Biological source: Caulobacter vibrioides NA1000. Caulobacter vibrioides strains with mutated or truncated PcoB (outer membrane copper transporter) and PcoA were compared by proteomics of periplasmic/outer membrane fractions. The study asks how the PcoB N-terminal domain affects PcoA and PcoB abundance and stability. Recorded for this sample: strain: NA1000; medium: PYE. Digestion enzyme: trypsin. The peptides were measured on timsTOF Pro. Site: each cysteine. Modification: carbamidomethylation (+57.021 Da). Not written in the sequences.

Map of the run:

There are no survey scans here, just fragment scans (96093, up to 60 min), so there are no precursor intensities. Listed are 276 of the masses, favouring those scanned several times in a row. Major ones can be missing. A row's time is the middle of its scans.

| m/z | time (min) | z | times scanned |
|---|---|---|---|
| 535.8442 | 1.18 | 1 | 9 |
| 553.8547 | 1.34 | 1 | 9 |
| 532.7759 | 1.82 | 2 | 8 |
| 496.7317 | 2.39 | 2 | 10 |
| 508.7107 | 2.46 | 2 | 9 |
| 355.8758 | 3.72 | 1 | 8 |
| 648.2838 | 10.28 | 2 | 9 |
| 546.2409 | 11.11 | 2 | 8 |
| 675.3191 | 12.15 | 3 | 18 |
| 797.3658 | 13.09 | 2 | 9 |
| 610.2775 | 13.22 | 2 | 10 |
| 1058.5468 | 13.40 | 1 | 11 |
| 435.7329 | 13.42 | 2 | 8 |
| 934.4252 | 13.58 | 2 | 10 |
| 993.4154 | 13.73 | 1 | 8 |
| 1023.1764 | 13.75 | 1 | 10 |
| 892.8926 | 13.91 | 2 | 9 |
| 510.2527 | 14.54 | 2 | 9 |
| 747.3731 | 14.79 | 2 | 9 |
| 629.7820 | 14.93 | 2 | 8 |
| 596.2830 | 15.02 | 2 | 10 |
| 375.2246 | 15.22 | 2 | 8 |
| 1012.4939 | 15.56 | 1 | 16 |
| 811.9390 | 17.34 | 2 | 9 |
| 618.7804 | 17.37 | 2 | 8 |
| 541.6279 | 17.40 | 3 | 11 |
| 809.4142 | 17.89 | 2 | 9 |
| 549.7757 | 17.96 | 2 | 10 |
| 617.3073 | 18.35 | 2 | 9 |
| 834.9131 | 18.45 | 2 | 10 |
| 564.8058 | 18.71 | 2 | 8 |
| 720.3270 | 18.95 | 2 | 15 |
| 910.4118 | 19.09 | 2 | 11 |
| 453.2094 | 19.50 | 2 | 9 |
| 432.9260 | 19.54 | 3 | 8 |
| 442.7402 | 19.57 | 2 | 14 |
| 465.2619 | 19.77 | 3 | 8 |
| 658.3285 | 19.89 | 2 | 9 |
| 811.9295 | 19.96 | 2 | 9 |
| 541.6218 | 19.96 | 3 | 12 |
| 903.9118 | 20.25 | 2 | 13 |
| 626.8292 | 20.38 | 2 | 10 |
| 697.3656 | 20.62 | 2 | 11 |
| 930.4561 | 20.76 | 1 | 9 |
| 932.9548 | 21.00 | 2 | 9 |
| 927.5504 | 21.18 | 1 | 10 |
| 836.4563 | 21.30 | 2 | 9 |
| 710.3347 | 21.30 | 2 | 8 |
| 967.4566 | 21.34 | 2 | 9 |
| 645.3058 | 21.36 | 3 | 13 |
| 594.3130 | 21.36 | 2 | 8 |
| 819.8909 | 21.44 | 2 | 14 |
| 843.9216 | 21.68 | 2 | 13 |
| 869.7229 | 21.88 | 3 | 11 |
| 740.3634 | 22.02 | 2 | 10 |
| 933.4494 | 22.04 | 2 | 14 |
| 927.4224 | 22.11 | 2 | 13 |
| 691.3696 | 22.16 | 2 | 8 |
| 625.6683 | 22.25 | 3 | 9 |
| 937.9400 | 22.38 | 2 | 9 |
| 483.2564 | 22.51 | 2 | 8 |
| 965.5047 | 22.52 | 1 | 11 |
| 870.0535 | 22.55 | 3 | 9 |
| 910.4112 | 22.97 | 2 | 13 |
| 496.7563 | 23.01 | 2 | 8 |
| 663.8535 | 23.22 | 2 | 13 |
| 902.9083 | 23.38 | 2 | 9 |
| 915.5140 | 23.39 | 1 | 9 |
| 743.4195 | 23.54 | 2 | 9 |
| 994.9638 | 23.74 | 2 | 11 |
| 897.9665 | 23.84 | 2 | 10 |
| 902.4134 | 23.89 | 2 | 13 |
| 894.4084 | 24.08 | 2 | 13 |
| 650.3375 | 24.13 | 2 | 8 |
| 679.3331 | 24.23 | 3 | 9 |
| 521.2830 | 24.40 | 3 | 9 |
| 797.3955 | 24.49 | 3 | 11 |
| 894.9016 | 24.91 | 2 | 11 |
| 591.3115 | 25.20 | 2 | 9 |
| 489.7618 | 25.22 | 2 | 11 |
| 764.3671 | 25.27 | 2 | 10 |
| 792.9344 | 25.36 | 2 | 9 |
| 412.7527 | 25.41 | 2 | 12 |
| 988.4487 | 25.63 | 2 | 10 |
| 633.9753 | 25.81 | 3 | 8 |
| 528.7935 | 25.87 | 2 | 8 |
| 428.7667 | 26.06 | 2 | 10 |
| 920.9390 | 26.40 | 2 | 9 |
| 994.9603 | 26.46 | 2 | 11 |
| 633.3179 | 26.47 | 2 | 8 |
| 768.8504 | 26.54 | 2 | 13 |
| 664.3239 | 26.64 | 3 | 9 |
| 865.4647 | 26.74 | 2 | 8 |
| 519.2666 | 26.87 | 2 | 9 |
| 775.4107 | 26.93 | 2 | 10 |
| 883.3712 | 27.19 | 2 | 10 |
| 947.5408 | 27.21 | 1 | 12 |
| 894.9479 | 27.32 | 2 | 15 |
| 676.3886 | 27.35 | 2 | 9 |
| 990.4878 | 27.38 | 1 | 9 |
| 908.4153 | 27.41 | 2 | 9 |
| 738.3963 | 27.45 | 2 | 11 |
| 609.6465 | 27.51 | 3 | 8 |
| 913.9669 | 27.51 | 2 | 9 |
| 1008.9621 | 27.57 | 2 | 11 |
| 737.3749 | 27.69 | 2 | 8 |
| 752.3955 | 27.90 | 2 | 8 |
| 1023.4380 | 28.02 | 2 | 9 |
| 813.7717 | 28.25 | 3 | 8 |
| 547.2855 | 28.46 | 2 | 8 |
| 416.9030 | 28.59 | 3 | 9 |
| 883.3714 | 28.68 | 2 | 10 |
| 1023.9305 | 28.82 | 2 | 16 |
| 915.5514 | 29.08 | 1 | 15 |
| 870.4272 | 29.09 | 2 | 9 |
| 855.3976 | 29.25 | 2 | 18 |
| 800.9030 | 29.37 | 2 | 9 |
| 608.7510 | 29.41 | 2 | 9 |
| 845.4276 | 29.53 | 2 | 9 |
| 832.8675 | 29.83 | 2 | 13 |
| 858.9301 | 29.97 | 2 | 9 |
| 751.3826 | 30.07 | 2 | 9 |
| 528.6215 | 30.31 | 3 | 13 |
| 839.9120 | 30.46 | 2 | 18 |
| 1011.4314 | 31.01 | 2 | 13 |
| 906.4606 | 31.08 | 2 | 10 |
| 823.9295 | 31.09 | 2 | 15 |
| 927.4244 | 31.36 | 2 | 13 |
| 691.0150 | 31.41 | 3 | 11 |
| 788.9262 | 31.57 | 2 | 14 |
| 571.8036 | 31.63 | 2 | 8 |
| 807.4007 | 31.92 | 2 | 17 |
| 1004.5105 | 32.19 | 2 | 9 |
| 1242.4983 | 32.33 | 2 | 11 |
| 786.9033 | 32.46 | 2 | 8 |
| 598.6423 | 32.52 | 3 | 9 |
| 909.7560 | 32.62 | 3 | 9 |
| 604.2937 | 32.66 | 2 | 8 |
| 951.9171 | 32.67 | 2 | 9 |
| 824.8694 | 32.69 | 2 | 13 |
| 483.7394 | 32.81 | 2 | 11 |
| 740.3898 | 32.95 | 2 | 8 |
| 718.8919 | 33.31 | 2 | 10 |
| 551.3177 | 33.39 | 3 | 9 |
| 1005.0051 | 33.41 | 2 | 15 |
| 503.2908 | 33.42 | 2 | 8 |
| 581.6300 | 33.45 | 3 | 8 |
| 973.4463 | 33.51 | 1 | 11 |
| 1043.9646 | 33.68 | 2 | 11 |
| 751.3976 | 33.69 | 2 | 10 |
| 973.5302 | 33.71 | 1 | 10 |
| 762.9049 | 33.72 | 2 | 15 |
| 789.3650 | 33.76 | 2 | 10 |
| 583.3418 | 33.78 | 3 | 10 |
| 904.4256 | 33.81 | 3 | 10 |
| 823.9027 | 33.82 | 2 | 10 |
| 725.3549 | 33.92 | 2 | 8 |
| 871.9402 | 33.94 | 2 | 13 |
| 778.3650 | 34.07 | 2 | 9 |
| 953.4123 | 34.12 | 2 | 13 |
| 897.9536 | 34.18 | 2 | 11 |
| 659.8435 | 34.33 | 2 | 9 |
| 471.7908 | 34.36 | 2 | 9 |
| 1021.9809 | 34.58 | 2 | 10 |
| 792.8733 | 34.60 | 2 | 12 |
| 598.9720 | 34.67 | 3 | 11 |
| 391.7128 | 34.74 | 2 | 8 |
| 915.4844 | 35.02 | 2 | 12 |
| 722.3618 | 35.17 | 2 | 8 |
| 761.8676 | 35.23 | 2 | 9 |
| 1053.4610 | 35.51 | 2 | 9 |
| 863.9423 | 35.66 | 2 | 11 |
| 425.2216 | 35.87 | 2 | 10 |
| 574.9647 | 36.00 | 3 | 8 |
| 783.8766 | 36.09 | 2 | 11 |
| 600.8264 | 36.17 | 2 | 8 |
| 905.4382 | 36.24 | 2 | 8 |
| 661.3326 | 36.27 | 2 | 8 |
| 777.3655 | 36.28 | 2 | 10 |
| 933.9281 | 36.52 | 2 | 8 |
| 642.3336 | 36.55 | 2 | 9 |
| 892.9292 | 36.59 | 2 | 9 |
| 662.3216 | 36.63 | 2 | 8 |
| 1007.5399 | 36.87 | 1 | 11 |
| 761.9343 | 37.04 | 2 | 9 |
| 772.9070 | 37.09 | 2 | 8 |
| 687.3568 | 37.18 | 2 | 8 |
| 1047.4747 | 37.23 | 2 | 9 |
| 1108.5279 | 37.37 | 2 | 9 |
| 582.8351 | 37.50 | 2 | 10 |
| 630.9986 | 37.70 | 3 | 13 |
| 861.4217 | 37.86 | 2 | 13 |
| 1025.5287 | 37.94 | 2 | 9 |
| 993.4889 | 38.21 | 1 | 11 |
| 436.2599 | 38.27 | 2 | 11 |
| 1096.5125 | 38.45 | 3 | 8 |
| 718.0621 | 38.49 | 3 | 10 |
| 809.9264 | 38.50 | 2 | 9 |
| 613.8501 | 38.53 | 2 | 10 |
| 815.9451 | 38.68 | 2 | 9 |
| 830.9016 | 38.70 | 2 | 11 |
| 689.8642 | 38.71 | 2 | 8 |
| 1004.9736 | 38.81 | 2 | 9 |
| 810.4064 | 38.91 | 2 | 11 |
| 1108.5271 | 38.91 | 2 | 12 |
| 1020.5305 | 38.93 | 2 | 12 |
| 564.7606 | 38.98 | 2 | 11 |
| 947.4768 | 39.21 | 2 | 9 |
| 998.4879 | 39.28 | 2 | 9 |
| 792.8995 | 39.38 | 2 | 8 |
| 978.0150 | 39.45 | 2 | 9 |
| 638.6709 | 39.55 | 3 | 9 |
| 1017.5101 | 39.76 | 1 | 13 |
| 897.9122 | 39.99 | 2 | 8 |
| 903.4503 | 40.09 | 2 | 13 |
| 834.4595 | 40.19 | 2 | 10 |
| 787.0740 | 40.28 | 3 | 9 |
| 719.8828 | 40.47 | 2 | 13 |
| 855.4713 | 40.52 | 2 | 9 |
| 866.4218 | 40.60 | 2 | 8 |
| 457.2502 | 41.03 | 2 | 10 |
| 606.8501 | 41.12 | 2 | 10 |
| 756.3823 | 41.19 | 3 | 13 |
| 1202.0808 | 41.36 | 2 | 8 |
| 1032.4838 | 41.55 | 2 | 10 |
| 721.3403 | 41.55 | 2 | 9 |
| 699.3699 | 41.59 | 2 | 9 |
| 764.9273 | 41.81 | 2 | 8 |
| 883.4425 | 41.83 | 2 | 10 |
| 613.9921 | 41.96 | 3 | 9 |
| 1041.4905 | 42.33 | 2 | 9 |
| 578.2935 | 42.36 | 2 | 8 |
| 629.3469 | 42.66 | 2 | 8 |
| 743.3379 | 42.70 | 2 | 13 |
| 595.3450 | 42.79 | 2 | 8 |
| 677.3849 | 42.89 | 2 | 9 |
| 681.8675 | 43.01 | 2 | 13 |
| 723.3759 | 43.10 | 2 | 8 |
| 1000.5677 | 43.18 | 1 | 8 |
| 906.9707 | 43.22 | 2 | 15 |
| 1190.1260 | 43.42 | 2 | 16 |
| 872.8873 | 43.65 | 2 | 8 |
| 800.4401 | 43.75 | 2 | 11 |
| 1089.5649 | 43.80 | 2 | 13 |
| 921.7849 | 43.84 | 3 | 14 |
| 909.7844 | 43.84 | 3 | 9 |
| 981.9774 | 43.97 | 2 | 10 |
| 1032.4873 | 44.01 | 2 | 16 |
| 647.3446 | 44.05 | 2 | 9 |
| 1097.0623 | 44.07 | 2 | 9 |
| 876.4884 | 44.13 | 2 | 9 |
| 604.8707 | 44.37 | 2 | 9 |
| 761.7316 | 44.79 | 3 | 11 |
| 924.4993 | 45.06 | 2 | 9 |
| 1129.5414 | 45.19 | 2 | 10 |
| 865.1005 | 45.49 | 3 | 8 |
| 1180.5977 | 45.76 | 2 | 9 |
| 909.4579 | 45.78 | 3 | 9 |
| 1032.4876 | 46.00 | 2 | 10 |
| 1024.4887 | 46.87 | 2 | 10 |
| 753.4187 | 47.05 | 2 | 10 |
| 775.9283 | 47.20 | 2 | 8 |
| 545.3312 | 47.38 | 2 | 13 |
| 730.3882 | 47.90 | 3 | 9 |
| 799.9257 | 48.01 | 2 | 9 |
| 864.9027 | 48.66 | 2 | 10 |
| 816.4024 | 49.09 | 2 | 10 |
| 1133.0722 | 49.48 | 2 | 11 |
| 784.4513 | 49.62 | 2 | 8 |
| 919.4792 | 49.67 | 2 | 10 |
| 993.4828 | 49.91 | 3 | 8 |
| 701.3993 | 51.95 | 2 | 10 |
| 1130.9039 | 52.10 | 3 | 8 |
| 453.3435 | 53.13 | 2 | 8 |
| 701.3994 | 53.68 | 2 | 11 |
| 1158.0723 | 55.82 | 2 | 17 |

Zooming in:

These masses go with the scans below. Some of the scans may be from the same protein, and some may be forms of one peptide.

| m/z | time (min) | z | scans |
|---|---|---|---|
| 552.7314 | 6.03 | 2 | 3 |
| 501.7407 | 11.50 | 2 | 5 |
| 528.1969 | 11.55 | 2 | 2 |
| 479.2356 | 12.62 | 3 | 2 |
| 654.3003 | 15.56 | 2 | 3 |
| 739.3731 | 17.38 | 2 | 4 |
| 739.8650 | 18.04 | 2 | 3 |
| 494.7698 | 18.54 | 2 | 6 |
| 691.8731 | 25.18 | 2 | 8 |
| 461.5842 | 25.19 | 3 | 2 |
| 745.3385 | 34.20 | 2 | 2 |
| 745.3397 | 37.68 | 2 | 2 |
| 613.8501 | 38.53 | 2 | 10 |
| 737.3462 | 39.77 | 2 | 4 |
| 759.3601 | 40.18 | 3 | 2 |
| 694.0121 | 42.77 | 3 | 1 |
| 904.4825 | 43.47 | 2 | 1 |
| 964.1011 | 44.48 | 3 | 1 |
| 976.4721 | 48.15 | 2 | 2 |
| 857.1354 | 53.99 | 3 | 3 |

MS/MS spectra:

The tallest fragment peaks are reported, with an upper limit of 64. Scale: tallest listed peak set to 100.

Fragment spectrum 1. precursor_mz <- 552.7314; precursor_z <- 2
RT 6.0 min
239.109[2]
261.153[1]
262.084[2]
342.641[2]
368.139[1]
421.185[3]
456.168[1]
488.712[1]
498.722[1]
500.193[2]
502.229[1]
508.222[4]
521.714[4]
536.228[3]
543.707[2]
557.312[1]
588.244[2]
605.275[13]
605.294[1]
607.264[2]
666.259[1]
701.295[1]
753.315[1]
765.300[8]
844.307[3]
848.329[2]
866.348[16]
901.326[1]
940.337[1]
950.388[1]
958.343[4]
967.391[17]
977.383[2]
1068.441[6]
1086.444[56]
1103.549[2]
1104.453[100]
Proposed peptide: HTTCPSCGGK 0.99
Protein: Leucine--tRNA ligase (leuS, B8GW27)
Marked peaks: y3 (261.153), y4 (421.185), y5 (508.222), y6 (605.275), y7 (765.300), y8 (866.348), y9 (967.391), b2 (239.109), b4 (500.193), b6²⁺ (342.641), b7 (844.307), b8 (901.326), b9 (958.343), y6-NH3 (588.244), y8-H2O (848.329), y9-NH3 (950.388), b6-H2O (666.259), b9-H2O (940.337), precursor (1104.453)

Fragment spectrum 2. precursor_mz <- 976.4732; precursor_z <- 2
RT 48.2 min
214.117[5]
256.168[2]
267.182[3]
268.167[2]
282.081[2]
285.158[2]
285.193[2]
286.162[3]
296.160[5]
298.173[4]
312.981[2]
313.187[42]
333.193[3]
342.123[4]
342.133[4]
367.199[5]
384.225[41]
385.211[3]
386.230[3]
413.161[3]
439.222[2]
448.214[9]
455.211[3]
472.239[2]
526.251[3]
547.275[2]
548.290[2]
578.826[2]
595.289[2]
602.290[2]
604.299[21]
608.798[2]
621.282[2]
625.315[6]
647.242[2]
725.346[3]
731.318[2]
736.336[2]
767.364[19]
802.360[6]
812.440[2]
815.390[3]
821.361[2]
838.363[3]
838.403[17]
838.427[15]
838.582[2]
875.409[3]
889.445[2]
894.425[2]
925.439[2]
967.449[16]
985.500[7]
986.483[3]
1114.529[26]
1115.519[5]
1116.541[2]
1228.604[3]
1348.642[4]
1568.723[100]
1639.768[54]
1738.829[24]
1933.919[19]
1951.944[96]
Proposed peptide: NVVAPEDIFEAYGVDSAR 0.99
Protein: Leucine--tRNA ligase (leuS, B8GW27)
Marked peaks: y3 (333.193), y4 (448.214), y5 (547.275), y6 (604.299), y7 (767.364), y8 (838.403), y9 (967.449), y13²⁺ (736.336), y14 (1568.723), y15 (1639.768), y16 (1738.829), b2 (214.117), b3 (313.187), b4 (384.225), b7 (725.346), b8 (838.427), b9 (985.500), b10 (1114.529), b12 (1348.642), b3-NH3 (296.160), b4-NH3 (367.199), a3 (285.193), precursor (1951.944), int(VAP) (268.167), int(PEDI) (455.211)

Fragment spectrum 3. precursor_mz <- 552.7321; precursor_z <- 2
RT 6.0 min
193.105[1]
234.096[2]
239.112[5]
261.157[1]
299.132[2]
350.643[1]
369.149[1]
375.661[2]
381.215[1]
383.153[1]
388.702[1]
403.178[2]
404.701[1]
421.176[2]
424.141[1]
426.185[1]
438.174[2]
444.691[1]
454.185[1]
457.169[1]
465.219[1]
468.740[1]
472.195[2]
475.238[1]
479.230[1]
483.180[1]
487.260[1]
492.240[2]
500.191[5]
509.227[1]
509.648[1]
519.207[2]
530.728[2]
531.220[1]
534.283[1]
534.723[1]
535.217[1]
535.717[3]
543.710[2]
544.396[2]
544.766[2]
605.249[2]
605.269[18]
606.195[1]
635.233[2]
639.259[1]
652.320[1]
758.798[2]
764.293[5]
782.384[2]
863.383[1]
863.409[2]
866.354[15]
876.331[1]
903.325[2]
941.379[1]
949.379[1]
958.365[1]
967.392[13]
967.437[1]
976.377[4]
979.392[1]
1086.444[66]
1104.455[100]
Same precursor as scan 1 and at about the same time. Recurring here: that scan's b2, b4, y3, y6, y8 and y9.
Proposed peptide: HTTCPSCGGK 0.99
Protein: Leucine--tRNA ligase (leuS, B8GW27)
Marked peaks: y3 (261.157), y6 (605.269), y7²⁺ (383.153), y8 (866.354), y9 (967.392), b2 (239.112), b4 (500.191), y9-H2O (949.379), a4 (472.195), precursor (1104.455)

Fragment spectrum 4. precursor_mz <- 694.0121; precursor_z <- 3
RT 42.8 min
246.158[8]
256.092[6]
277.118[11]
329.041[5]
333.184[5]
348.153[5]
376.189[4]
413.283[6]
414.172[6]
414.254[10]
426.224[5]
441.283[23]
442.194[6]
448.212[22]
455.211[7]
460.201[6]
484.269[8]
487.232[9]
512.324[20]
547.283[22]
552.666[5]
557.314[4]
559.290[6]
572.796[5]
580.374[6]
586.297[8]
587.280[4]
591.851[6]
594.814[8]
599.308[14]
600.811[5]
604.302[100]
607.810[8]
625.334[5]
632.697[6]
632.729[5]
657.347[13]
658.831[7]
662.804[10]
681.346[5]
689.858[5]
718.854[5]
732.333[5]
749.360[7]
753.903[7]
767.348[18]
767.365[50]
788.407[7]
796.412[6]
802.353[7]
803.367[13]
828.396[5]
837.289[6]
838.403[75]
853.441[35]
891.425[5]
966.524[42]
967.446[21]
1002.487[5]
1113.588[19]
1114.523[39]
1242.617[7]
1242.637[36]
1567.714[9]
Against scan 2, this peptide measures about 128.08 Da heavier. The peaks in common include scan 2's y3, y4, y5, y6, y7, y8 and y9. Moved by the same mass: scan 2's b7 to 853.441 (b8 here), b8 to 966.524 (b9 here), b9 to 1113.588 (b10 here), b10 to 1242.637 (b11 here).
Proposed peptide: KNVVAPEDIFEAYGVDSAR 0.99
Protein: Leucine--tRNA ligase (leuS, B8GW27)
Marked peaks: y2 (246.158), y3 (333.184), y4 (448.212), y5 (547.283), y6 (604.302), y7 (767.365), y8 (838.403), y9 (967.446), y10 (1114.523), b4 (441.283), b5 (512.324), b8 (853.441), b9 (966.524), b10 (1113.588), b11 (1242.637), b12²⁺ (657.347), y6-H2O (586.297), y6-NH3 (587.280), y7-H2O (749.360), y12-H2O²⁺ (662.804), a4 (413.283), int(FE) (277.118), int(FEA) (348.153), int(DIF) (376.189), int(PEDI) (455.211)

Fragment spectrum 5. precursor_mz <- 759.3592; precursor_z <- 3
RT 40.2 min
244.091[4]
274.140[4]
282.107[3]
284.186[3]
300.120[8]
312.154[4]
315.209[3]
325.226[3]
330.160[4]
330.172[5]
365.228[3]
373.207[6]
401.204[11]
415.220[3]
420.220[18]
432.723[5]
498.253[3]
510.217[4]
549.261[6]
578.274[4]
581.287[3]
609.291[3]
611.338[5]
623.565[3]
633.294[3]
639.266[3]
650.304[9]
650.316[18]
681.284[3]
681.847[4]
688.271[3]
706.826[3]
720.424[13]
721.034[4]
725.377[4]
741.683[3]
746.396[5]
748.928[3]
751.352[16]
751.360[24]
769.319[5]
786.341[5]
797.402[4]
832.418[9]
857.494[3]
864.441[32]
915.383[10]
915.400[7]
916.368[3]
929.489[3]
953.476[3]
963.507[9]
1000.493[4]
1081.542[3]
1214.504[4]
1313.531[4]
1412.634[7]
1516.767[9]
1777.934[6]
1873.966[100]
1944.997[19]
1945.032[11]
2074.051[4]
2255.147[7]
Proposed peptide: NEAGEWVEPSDVVITTEGSTR 0.99
Protein: Leucine--tRNA ligase (leuS, B8GW27)
Marked peaks: y4 (420.220), y5 (549.261), y6 (650.316), y7 (751.360), y8 (864.441), y8²⁺ (432.723), y9 (963.507), b2 (244.091), b7 (786.341), b8 (915.383), b11 (1214.504), b13 (1412.634), b7-NH3 (769.319), int(PSD-H2O) (282.107), int(PSD) (300.120)
Probable co-eluting peptide: LSEAPIATDQVEYHPYLSLK (3+), giving b4 (401.204), b5 (498.253), b6 (611.338), y6 (720.424), y16 (1873.966), y17 (1944.997), y18 (2074.051)

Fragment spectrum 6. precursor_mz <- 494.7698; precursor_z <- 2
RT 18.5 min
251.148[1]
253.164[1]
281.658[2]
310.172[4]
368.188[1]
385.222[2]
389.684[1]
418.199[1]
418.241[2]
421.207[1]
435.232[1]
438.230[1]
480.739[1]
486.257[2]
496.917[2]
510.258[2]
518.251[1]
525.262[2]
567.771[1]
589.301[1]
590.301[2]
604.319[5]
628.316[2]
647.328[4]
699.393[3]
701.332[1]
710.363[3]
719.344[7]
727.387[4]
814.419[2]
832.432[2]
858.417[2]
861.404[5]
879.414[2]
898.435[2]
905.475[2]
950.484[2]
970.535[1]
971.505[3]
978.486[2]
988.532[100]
Proposed peptide: LRDWGVSR 0.99
Protein: Leucine--tRNA ligase (leuS, B8GW27)
Marked peaks: y4 (418.241), y5 (604.319), y6 (719.344), y7²⁺ (438.230), b3 (385.222), b5 (628.316), b6 (727.387), b7 (814.419), y6-H2O (701.332), y7-NH3 (858.417), b2-NH3 (253.164), b3-NH3 (368.188), b6-NH3 (710.363), a6 (699.393), precursor-NH3²⁺ (486.257), precursor (988.532)

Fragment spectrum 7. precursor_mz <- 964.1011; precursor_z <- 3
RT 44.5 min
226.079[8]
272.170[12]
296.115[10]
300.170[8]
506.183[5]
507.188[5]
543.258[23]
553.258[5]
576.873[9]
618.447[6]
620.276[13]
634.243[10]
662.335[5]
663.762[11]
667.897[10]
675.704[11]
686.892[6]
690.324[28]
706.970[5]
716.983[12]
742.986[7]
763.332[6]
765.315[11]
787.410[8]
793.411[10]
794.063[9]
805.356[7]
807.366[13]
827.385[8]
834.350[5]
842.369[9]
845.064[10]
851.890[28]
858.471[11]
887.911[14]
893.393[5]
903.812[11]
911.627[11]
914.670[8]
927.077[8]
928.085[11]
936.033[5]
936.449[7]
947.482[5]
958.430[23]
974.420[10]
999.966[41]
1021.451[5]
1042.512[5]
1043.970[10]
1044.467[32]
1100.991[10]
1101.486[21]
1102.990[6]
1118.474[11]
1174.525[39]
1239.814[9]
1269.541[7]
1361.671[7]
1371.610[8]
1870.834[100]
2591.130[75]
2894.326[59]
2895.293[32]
Proposed peptide: LWNEFDSQPAGDFAHDDSDEAALALR 0.90
Protein: Leucine--tRNA ligase (leuS, B8GW27)
Marked peaks: y8 (858.471), y16²⁺ (851.890), y18 (1870.834), y19²⁺ (999.966), y21²⁺ (1100.991), y22²⁺ (1174.525), y24 (2591.130), b2 (300.170), b4 (543.258), b5 (690.324), b6 (805.356), y10-H2O (1042.512), precursor-NH3³⁺ (958.430), y21²⁺ iso1 (1101.486)

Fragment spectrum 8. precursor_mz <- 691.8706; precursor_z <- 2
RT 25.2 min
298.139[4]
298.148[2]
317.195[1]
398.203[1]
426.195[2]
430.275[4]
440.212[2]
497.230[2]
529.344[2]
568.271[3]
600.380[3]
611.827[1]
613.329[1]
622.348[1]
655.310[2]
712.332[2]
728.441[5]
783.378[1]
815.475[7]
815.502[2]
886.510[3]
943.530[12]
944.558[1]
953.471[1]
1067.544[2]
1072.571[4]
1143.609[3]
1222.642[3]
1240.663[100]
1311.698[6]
Proposed peptide: AAPAEGASQAVLAAR 0.99
Protein: Leucine--tRNA ligase (leuS, B8GW27)
Marked peaks: y3 (317.195), y4 (430.275), y5 (529.344), y6 (600.380), y7 (728.441), y8 (815.475), y9 (886.510), y10 (943.530), y11 (1072.571), y12 (1143.609), y13 (1240.663), y14 (1311.698), b5 (440.212), b6 (497.230), b7 (568.271), b8 (655.310), b11 (953.471), y13-H2O (1222.642), y13-H2O²⁺ (611.827), int(PAE) (298.139), int(PAEGA) (426.195)

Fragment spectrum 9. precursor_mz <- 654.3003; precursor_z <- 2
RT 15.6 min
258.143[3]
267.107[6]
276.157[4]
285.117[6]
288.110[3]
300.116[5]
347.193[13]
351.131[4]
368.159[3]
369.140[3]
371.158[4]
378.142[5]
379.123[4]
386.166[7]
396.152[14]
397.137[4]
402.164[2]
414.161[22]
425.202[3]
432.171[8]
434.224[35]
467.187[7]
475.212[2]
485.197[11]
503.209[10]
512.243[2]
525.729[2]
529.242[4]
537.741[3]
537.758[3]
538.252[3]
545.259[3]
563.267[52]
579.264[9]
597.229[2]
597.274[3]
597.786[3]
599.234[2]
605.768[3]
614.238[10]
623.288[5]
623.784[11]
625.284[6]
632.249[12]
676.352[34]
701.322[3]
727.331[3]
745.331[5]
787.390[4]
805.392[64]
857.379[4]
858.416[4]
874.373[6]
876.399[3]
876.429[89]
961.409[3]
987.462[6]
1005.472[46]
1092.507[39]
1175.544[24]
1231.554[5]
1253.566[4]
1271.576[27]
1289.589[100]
Proposed peptide: GGTSEAEIESAEK 0.99
Protein: Leucine--tRNA ligase (leuS, B8GW27)
Marked peaks: y2 (276.157), y3 (347.193), y4 (434.224), y5 (563.267), y6 (676.352), y7 (805.392), y8 (876.429), y9 (1005.472), y10 (1092.507), y11²⁺ (597.274), b5 (432.171), b6 (503.209), b7 (632.249), b8 (745.331), b9 (874.373), b10 (961.409), y2-H2O (258.143), y5-H2O (545.259), y7-H2O (787.390), y8-H2O (858.416), y9-H2O (987.462), y10-H2O²⁺ (537.758), y11-H2O (1175.544), b4-H2O (285.117), b5-H2O (414.161), b6-H2O (485.197), b7-H2O (614.238), b8-H2O (727.331), a6 (475.212)

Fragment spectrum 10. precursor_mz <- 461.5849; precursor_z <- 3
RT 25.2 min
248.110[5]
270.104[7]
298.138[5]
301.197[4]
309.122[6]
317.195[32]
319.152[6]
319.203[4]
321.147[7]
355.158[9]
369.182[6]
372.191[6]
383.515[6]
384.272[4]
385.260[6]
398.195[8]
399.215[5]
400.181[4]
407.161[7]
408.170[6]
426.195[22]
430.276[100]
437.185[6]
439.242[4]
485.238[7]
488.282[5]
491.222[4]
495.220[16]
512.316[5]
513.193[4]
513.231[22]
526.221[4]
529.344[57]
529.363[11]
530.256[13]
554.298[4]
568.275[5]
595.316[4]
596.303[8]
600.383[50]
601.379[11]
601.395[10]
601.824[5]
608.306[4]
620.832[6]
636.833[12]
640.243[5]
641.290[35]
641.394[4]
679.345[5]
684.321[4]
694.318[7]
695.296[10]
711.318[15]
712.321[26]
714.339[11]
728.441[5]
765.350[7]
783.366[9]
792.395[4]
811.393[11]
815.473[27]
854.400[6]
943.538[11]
Same neutral mass as scan 8, at another charge and at about the same time. Shared peaks include scan 8's b7, y3, y4, y5, y6, y7, y8 and y10.
Proposed peptide: AAPAEGASQAVLAAR 0.99
Protein: Leucine--tRNA ligase (leuS, B8GW27)
Marked peaks: y3 (317.195), y4 (430.276), y5 (529.344), y6 (600.383), y7 (728.441), y8 (815.473), y10 (943.538), y13²⁺ (620.832), b7 (568.275), b9 (783.366), b10 (854.400), y5-NH3 (512.316), b9-H2O (765.350), int(PAE) (298.138), int(PAEG) (355.158), int(PAEGA) (426.195), int(PAEGAS) (513.231)

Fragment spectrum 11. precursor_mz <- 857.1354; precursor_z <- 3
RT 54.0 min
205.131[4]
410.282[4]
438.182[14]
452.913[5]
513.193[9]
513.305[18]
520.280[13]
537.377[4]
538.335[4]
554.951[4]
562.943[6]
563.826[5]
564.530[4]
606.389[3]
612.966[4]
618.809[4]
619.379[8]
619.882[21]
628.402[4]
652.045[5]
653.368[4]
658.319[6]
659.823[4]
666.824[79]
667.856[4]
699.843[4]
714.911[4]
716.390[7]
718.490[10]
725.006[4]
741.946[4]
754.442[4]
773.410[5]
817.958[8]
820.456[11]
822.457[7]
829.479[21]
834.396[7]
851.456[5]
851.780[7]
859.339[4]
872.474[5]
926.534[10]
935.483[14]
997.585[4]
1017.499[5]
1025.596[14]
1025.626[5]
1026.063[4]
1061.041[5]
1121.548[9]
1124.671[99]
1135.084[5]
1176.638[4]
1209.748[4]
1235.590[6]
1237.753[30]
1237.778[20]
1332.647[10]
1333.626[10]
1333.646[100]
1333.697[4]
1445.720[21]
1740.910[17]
Proposed peptide: KYDLPVLPVVLPNGEDPATFTVGK 0.90
Protein: Leucine--tRNA ligase (leuS, B8GW27)
Marked peaks: y8 (820.456), y9 (935.483), y11 (1121.548), y12 (1235.590), y13 (1332.647), y13²⁺ (666.824), y14 (1445.720), y17 (1740.910), b4 (520.280), b6 (716.390), b7 (829.479), b8 (926.534), b9 (1025.596), b9²⁺ (513.305), b10 (1124.671), b11 (1237.753), b11²⁺ (619.379), b15²⁺ (817.958), y13-NH3²⁺ (658.319), precursor-NH3³⁺ (851.456), int(PNGED) (513.193)

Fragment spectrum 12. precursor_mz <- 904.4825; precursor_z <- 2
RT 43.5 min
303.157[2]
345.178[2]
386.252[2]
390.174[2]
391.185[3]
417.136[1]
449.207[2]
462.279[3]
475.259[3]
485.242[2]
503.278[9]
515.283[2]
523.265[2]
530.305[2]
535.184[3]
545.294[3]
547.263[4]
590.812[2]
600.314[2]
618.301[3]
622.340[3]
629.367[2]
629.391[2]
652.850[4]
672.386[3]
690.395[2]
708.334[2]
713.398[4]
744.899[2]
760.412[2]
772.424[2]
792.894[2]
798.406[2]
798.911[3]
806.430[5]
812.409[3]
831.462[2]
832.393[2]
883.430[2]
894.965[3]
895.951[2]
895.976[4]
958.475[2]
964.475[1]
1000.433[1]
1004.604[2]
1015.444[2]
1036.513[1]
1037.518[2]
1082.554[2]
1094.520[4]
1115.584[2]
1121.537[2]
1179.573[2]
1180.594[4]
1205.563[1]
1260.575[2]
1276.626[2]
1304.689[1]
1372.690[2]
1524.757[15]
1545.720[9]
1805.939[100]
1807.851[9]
Proposed peptide: LVAPFTPHLAEEAWAR 0.90
Protein: Leucine--tRNA ligase (leuS, B8GW27)
Marked peaks: y4 (503.278), y7 (832.393), y9 (1082.554), y10 (1179.573), y13 (1524.757), y14²⁺ (798.406), b6 (629.367), precursor-NH3²⁺ (895.976), y14²⁺ iso1 (798.911)

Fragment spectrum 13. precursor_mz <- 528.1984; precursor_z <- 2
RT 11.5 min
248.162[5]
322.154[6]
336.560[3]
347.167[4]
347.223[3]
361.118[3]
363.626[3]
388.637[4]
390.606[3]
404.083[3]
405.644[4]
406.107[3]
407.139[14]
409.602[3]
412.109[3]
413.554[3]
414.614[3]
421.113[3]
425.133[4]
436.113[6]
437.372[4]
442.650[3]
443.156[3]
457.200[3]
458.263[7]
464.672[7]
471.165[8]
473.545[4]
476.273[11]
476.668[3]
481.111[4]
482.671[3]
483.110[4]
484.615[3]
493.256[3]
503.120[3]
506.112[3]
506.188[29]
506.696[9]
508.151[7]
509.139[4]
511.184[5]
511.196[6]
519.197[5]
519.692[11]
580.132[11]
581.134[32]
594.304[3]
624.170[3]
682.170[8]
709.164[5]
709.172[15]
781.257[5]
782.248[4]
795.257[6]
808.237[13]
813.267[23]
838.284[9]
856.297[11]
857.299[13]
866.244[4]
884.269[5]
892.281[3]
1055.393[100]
Proposed peptide: AGAPDDEVTK plus an iron(III) ion in place of three protons (+52.911 Da), site not determined 0.30
Protein: Leucine--tRNA ligase (leuS, B8GW27), if the peptide is right
Marked peaks: y2 (248.162), y3 (347.223), y4 (476.273), y7 (856.297), b6 (580.132), b7 (709.164), b8 (808.237), y4-H2O (458.263), y7-H2O (838.284), precursor-H2O²⁺ (519.197), precursor-NH3²⁺ (519.692), precursor (1055.393)

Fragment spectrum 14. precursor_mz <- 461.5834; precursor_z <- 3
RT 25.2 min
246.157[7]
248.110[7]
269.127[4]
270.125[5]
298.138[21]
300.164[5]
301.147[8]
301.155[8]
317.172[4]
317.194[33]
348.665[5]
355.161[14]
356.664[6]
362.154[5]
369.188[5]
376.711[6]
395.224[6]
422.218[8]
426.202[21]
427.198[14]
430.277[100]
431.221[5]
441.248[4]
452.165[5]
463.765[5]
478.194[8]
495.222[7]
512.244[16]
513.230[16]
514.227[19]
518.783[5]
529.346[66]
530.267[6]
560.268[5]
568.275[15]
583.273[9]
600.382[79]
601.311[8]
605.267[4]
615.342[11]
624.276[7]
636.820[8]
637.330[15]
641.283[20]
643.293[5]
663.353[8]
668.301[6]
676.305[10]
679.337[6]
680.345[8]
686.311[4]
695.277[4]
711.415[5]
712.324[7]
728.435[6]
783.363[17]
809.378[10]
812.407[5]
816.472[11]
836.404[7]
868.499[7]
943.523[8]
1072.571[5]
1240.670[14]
Same neutral mass as scan 8, in a different charge state and at about the same time. Shared peaks include that scan's y3, y4, y5, y6, y7, y10, y11 and y13.
Proposed peptide: AAPAEGASQAVLAAR 0.99
Protein: Leucine--tRNA ligase (leuS, B8GW27)
Marked peaks: y2 (246.157), y3 (317.194), y4 (430.277), y5 (529.346), y6 (600.382), y7 (728.435), y10 (943.523), y11 (1072.571), y13 (1240.670), b7 (568.275), b9 (783.363), y3-NH3 (300.164), y7-NH3 (711.415), y9-H2O (868.499), y10-NH3²⁺ (463.765), b10-H2O (836.404), int(PAE) (298.138), int(PAEG) (355.161), int(PAEGA) (426.202), int(PAEGAS) (513.230)

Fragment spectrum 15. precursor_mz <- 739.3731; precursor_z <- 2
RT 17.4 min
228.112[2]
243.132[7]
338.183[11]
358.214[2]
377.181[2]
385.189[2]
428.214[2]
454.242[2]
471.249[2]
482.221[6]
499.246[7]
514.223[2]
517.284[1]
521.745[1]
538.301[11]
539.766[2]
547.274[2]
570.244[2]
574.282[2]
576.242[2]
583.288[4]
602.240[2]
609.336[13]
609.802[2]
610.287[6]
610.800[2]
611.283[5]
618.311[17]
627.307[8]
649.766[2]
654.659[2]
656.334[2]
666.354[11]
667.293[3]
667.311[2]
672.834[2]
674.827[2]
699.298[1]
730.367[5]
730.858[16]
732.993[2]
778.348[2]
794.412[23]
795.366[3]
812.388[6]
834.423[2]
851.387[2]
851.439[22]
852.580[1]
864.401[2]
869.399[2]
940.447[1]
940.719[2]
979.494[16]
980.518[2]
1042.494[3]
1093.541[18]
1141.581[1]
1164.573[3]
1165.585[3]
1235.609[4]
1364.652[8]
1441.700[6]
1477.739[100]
Proposed peptide: IEAANQGQGATVYR 0.99
Protein: Leucine--tRNA ligase (leuS, B8GW27)
Marked peaks: y2 (338.183), y4 (538.301), y5 (609.336), y6 (666.354), y7 (794.412), y8 (851.439), y9 (979.494), y10 (1093.541), y10²⁺ (547.274), y11 (1164.573), y12 (1235.609), y12²⁺ (618.311), y13 (1364.652), b2 (243.132), b5 (499.246), b6 (627.307), b8 (812.388), b9 (869.399), b10 (940.447), y8-NH3 (834.423), y11-NH3²⁺ (574.282), y12-NH3²⁺ (609.802), b5-NH3 (482.221), b6-NH3 (610.287), b7-NH3 (667.311), b8-NH3 (795.366), b9-H2O (851.387), precursor-H2O²⁺ (730.367), precursor-NH3²⁺ (730.858), precursor (1477.739), y11 iso1 (1165.585)

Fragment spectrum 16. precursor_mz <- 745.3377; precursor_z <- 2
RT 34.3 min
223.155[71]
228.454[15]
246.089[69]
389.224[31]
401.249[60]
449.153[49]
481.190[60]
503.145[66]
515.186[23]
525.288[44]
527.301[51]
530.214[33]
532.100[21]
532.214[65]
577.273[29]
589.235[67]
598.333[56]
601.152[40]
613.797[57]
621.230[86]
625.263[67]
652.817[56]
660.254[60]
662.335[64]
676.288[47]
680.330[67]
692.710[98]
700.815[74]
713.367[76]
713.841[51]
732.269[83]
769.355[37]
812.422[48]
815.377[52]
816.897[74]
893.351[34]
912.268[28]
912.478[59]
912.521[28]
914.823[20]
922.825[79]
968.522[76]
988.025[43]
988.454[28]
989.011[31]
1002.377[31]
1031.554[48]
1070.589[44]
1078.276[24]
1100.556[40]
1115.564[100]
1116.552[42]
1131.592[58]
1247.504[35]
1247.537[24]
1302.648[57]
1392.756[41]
Proposed peptide: MGGEGM(ox)VVDAPWPK 0.90
Protein: Leucine--tRNA ligase (leuS, B8GW27)
Marked peaks: y4 (527.301), y5 (598.333), y6 (713.367), y7 (812.422), y10 (1115.564), b3 (246.089), y11-H2O²⁺ (613.797), b7-H2O (660.254)

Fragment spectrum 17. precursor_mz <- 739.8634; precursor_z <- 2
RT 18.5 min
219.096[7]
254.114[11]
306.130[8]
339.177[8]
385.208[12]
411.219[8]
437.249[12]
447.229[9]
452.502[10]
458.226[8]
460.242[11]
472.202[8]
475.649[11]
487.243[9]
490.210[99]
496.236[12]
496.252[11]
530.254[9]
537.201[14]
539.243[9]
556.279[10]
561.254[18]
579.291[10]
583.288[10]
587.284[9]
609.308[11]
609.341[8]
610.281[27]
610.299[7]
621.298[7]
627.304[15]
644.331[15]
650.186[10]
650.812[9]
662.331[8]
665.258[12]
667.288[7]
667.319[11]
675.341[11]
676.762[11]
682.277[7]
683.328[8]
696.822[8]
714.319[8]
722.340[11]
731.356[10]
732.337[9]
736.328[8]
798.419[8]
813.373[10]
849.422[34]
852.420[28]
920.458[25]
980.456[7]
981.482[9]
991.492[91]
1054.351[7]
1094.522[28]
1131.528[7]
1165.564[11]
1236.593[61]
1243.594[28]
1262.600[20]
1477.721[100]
Relative to scan 15, the neutral mass is about 0.98 Da heavier. Shared peaks include scan 15's b6 and y5. Moved by the same mass: that scan's b8 to 813.373, y8 to 852.420, y10 to 1094.522, y11 to 1165.564, y12 to 1236.593.
Proposed peptide: IEAANQGQ(deam)GATVYR 0.95
Protein: Leucine--tRNA ligase (leuS, B8GW27)
Marked peaks: y3 (437.249), y5 (609.341), y8 (852.420), y10 (1094.522), y11 (1165.564), y11²⁺ (583.288), y12 (1236.593), y13²⁺ (683.328), b4 (385.208), b6 (627.304), b8 (813.373), y10-NH3²⁺ (539.243), b6-H2O (609.308), b6-NH3 (610.281), precursor-NH3²⁺ (731.356)

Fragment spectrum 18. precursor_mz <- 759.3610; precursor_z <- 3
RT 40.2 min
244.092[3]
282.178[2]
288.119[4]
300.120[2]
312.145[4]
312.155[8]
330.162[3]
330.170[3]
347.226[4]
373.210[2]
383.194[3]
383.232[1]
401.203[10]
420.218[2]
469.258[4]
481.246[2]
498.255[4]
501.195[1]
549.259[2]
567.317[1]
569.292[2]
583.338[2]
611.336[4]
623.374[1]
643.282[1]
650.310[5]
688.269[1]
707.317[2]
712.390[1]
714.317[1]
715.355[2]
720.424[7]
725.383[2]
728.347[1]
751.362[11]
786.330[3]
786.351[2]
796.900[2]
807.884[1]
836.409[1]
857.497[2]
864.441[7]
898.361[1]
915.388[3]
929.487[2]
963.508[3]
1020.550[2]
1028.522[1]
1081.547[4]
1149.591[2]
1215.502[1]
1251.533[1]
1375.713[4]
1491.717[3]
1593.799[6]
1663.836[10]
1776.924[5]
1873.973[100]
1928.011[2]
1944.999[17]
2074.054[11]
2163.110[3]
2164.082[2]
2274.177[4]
Same precursor as scan 5 and at about the same time. Recurring here: that scan's b7, b8, y4, y5, y6, y7, y8 and y9.
Proposed peptide: NEAGEWVEPSDVVITTEGSTR 0.90
Protein: Leucine--tRNA ligase (leuS, B8GW27)
Marked peaks: y4 (420.218), y5 (549.259), y6 (650.310), y7 (751.362), y8 (864.441), y9 (963.508), b2 (244.092), b5 (501.195), b7 (786.351), b8 (915.388), b8-NH3 (898.361)
Probable co-eluting peptide: LSEAPIATDQVEYHPYLSLK (3+), giving y3 (347.226), b4 (401.203), b5 (498.255), b6 (611.336), y5 (623.374), y6 (720.424), y8 (1020.550), y9 (1149.591), y14 (1663.836), y15 (1776.924), y16 (1873.973), y17 (1944.999), y18 (2074.054)

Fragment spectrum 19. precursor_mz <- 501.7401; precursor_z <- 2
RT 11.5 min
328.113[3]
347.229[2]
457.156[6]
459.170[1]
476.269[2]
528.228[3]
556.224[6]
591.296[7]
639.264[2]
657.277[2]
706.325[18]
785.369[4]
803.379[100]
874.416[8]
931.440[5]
Proposed peptide: AGAPDDEVTK 0.99
Protein: Leucine--tRNA ligase (leuS, B8GW27)
Marked peaks: y3 (347.229), y4 (476.269), y5 (591.296), y6 (706.325), y7 (803.379), y8 (874.416), y9 (931.440), y7-H2O (785.369), int(PDD) (328.113), int(PDDE) (457.156), int(DDEV) (459.170), int(PDDEV) (556.224), int(PDDEVT) (657.277)

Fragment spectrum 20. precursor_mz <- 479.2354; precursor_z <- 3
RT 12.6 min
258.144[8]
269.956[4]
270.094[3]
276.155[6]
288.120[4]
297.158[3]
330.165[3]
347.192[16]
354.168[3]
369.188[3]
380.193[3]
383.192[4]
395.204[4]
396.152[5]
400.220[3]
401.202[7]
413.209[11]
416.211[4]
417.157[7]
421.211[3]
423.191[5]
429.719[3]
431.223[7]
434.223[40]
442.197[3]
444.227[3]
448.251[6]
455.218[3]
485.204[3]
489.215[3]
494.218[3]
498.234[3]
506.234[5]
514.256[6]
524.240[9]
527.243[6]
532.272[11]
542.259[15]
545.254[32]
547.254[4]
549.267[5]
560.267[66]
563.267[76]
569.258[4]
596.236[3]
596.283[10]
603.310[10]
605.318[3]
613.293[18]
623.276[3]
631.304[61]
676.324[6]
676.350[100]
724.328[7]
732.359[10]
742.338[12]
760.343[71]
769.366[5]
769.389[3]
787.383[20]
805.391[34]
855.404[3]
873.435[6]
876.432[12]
Against scan 9, the neutral mass is about 128.10 Da heavier. Shared peaks include scan 9's y2, y3, y4, y5, y6, y7 and y8. Shifted by that mass: that scan's b5 to 560.267 (b6 here), b6 to 631.304 (b7 here), b7 to 760.343 (b8 here), b8 to 873.435 (b9 here).
Proposed peptide: KGGTSEAEIESAEK 0.99
Protein: Leucine--tRNA ligase (leuS, B8GW27)
Marked peaks: y2 (276.155), y3 (347.192), y4 (434.223), y5 (563.267), y6 (676.350), y7 (805.391), y8 (876.432), b5 (431.223), b6 (560.267), b7 (631.304), b8 (760.343), b9 (873.435), b11²⁺ (545.254), y2-H2O (258.144), y3-NH3 (330.165), y4-H2O (416.211), y7-H2O (787.383), y8-H2O²⁺ (429.719), b5-H2O (413.209), b6-H2O (542.259), b7-H2O (613.293), b8-H2O (742.338), a6 (532.272), a7 (603.310), int(SEA) (288.120), int(IESA) (401.202)

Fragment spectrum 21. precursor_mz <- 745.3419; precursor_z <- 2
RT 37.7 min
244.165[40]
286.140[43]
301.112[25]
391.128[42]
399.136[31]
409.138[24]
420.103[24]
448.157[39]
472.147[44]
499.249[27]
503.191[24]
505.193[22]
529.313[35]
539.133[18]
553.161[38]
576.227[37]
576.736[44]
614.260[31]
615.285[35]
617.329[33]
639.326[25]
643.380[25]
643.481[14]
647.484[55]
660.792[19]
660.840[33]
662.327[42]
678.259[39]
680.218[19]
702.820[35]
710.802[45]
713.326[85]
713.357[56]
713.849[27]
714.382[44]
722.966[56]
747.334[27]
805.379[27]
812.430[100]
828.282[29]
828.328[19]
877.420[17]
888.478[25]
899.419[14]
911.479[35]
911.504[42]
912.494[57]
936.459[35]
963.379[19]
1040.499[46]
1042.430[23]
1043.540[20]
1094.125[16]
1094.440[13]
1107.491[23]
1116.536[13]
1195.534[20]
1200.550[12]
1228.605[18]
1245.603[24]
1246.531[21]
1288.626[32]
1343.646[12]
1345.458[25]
Proposed peptide: M(ox)GGEGMVVDAPWPK 0.98
Protein: Leucine--tRNA ligase (leuS, B8GW27)
Marked peaks: y2 (244.165), y6 (713.357), y7 (812.430), y8 (911.504), y11 (1228.605), b4 (391.128), b5 (448.157), b7 (678.259), b10 (963.379), b12 (1246.531), b7-CH4SO (614.260), b8-CH4SO (713.326), b11-H2O (1042.430), int(VDA) (286.140)

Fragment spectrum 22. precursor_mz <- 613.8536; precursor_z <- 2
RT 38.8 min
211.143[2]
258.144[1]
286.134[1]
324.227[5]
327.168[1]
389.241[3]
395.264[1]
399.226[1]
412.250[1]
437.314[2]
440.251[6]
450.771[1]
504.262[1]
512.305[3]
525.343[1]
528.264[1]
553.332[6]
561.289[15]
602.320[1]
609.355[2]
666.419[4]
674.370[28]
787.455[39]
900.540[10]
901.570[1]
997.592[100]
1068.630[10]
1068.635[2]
Proposed peptide: TGAPIIIGDIEK 0.50 / TGAPILIGDIEK 0.50
The I/L forms fit the peaks equally well.
Protein: Leucine--tRNA ligase (leuS, B8GW27)
Marked peaks for the first candidate: y3 (389.241), y4 (504.262), y5 (561.289), y6 (674.370), y7 (787.455), y8 (900.540), y8²⁺ (450.771), y9 (997.592), y10 (1068.630), b4 (327.168), b5 (440.251), b6 (553.332), b7 (666.419), y2-H2O (258.144), a6 (525.343), int(PI) (211.143), int(PII) (324.227), int(APII) (395.264), int(IIGD) (399.226), int(PIII) (437.314)

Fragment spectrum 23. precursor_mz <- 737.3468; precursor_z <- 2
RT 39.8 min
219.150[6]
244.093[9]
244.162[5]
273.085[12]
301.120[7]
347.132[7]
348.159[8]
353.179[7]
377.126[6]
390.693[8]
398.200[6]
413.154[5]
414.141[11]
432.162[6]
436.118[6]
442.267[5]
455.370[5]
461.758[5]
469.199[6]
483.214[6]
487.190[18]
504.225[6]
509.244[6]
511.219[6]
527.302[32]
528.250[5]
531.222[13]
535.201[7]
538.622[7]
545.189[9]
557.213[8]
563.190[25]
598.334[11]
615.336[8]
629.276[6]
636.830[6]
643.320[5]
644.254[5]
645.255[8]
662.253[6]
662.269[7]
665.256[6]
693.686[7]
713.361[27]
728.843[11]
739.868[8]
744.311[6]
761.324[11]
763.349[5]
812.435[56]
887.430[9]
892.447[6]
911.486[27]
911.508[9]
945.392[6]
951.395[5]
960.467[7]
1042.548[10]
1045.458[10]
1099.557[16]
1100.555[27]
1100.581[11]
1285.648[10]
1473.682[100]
Compared with scan 16, this peptide measures about 15.98 Da lighter. Recurring here: that scan's y4, y5, y6 and y7. Moved by the same mass: scan 16's y10 to 1099.557.
Proposed peptide: MGGEGMVVDAPWPK 0.99
Protein: Leucine--tRNA ligase (leuS, B8GW27)
Marked peaks: y2 (244.162), y4 (527.302), y5 (598.334), y6 (713.361), y7 (812.435), y8 (911.508), y9 (1042.548), y10 (1099.557), y12 (1285.648), y12²⁺ (643.320), b5 (432.162), b6 (563.190), b7 (662.269), b8 (761.324), y7-NH3²⁺ (398.200), b5-H2O (414.141), b6-H2O (545.189), b7-H2O (644.254), a6 (535.201), precursor-NH3²⁺ (728.843), int(GGE) (244.093)

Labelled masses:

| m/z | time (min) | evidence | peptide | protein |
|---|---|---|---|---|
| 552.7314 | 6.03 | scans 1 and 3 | HTTCPSCGGK | leuS |
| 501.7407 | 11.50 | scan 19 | AGAPDDEVTK | leuS |
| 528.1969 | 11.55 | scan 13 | AGAPDDEVTK plus an iron(III) ion in place of three protons (+52.911 Da), site not determined (only a guess) | leuS, if the peptide is right |
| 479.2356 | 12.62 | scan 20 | KGGTSEAEIESAEK | leuS |
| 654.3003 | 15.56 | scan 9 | GGTSEAEIESAEK | leuS |
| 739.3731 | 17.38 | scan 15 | IEAANQGQGATVYR | leuS |
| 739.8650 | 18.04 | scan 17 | IEAANQGQ(deam)GATVYR | leuS |
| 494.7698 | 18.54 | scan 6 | LRDWGVSR | leuS |
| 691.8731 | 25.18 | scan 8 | AAPAEGASQAVLAAR | leuS |
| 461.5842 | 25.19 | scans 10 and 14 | AAPAEGASQAVLAAR | leuS |
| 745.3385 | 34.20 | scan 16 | MGGEGM(ox)VVDAPWPK | leuS |
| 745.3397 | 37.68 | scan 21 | M(ox)GGEGMVVDAPWPK | leuS |
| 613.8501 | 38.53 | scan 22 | TGAPIIIGDIEK (I or L uncertain) | leuS |
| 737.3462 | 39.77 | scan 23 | MGGEGMVVDAPWPK | leuS |
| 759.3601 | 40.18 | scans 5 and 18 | NEAGEWVEPSDVVITTEGSTR | leuS |
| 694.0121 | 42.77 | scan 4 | KNVVAPEDIFEAYGVDSAR | leuS |
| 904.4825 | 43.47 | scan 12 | LVAPFTPHLAEEAWAR | leuS |
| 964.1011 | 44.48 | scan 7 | LWNEFDSQPAGDFAHDDSDEAALALR | leuS |
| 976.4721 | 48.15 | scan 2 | NVVAPEDIFEAYGVDSAR | leuS |
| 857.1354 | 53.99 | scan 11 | KYDLPVLPVVLPNGEDPATFTVGK | leuS |

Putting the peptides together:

- Scans 1, 2, 3, 4, 5, 6, 7, 8, 9, 10, 11, 12, 14, 15, 16, 17, 18, 19, 20, 21, 22 and 23: 15 peptides of Leucine--tRNA ligase (leuS, B8GW27). These scans cover residues 292-305, 357-380, 411-432, 483-492, 585-605, 612-623, 629-647, 677-702, 737-751, 761-790 and 819-828 of its 861 residues. Scan 13 may belong here too.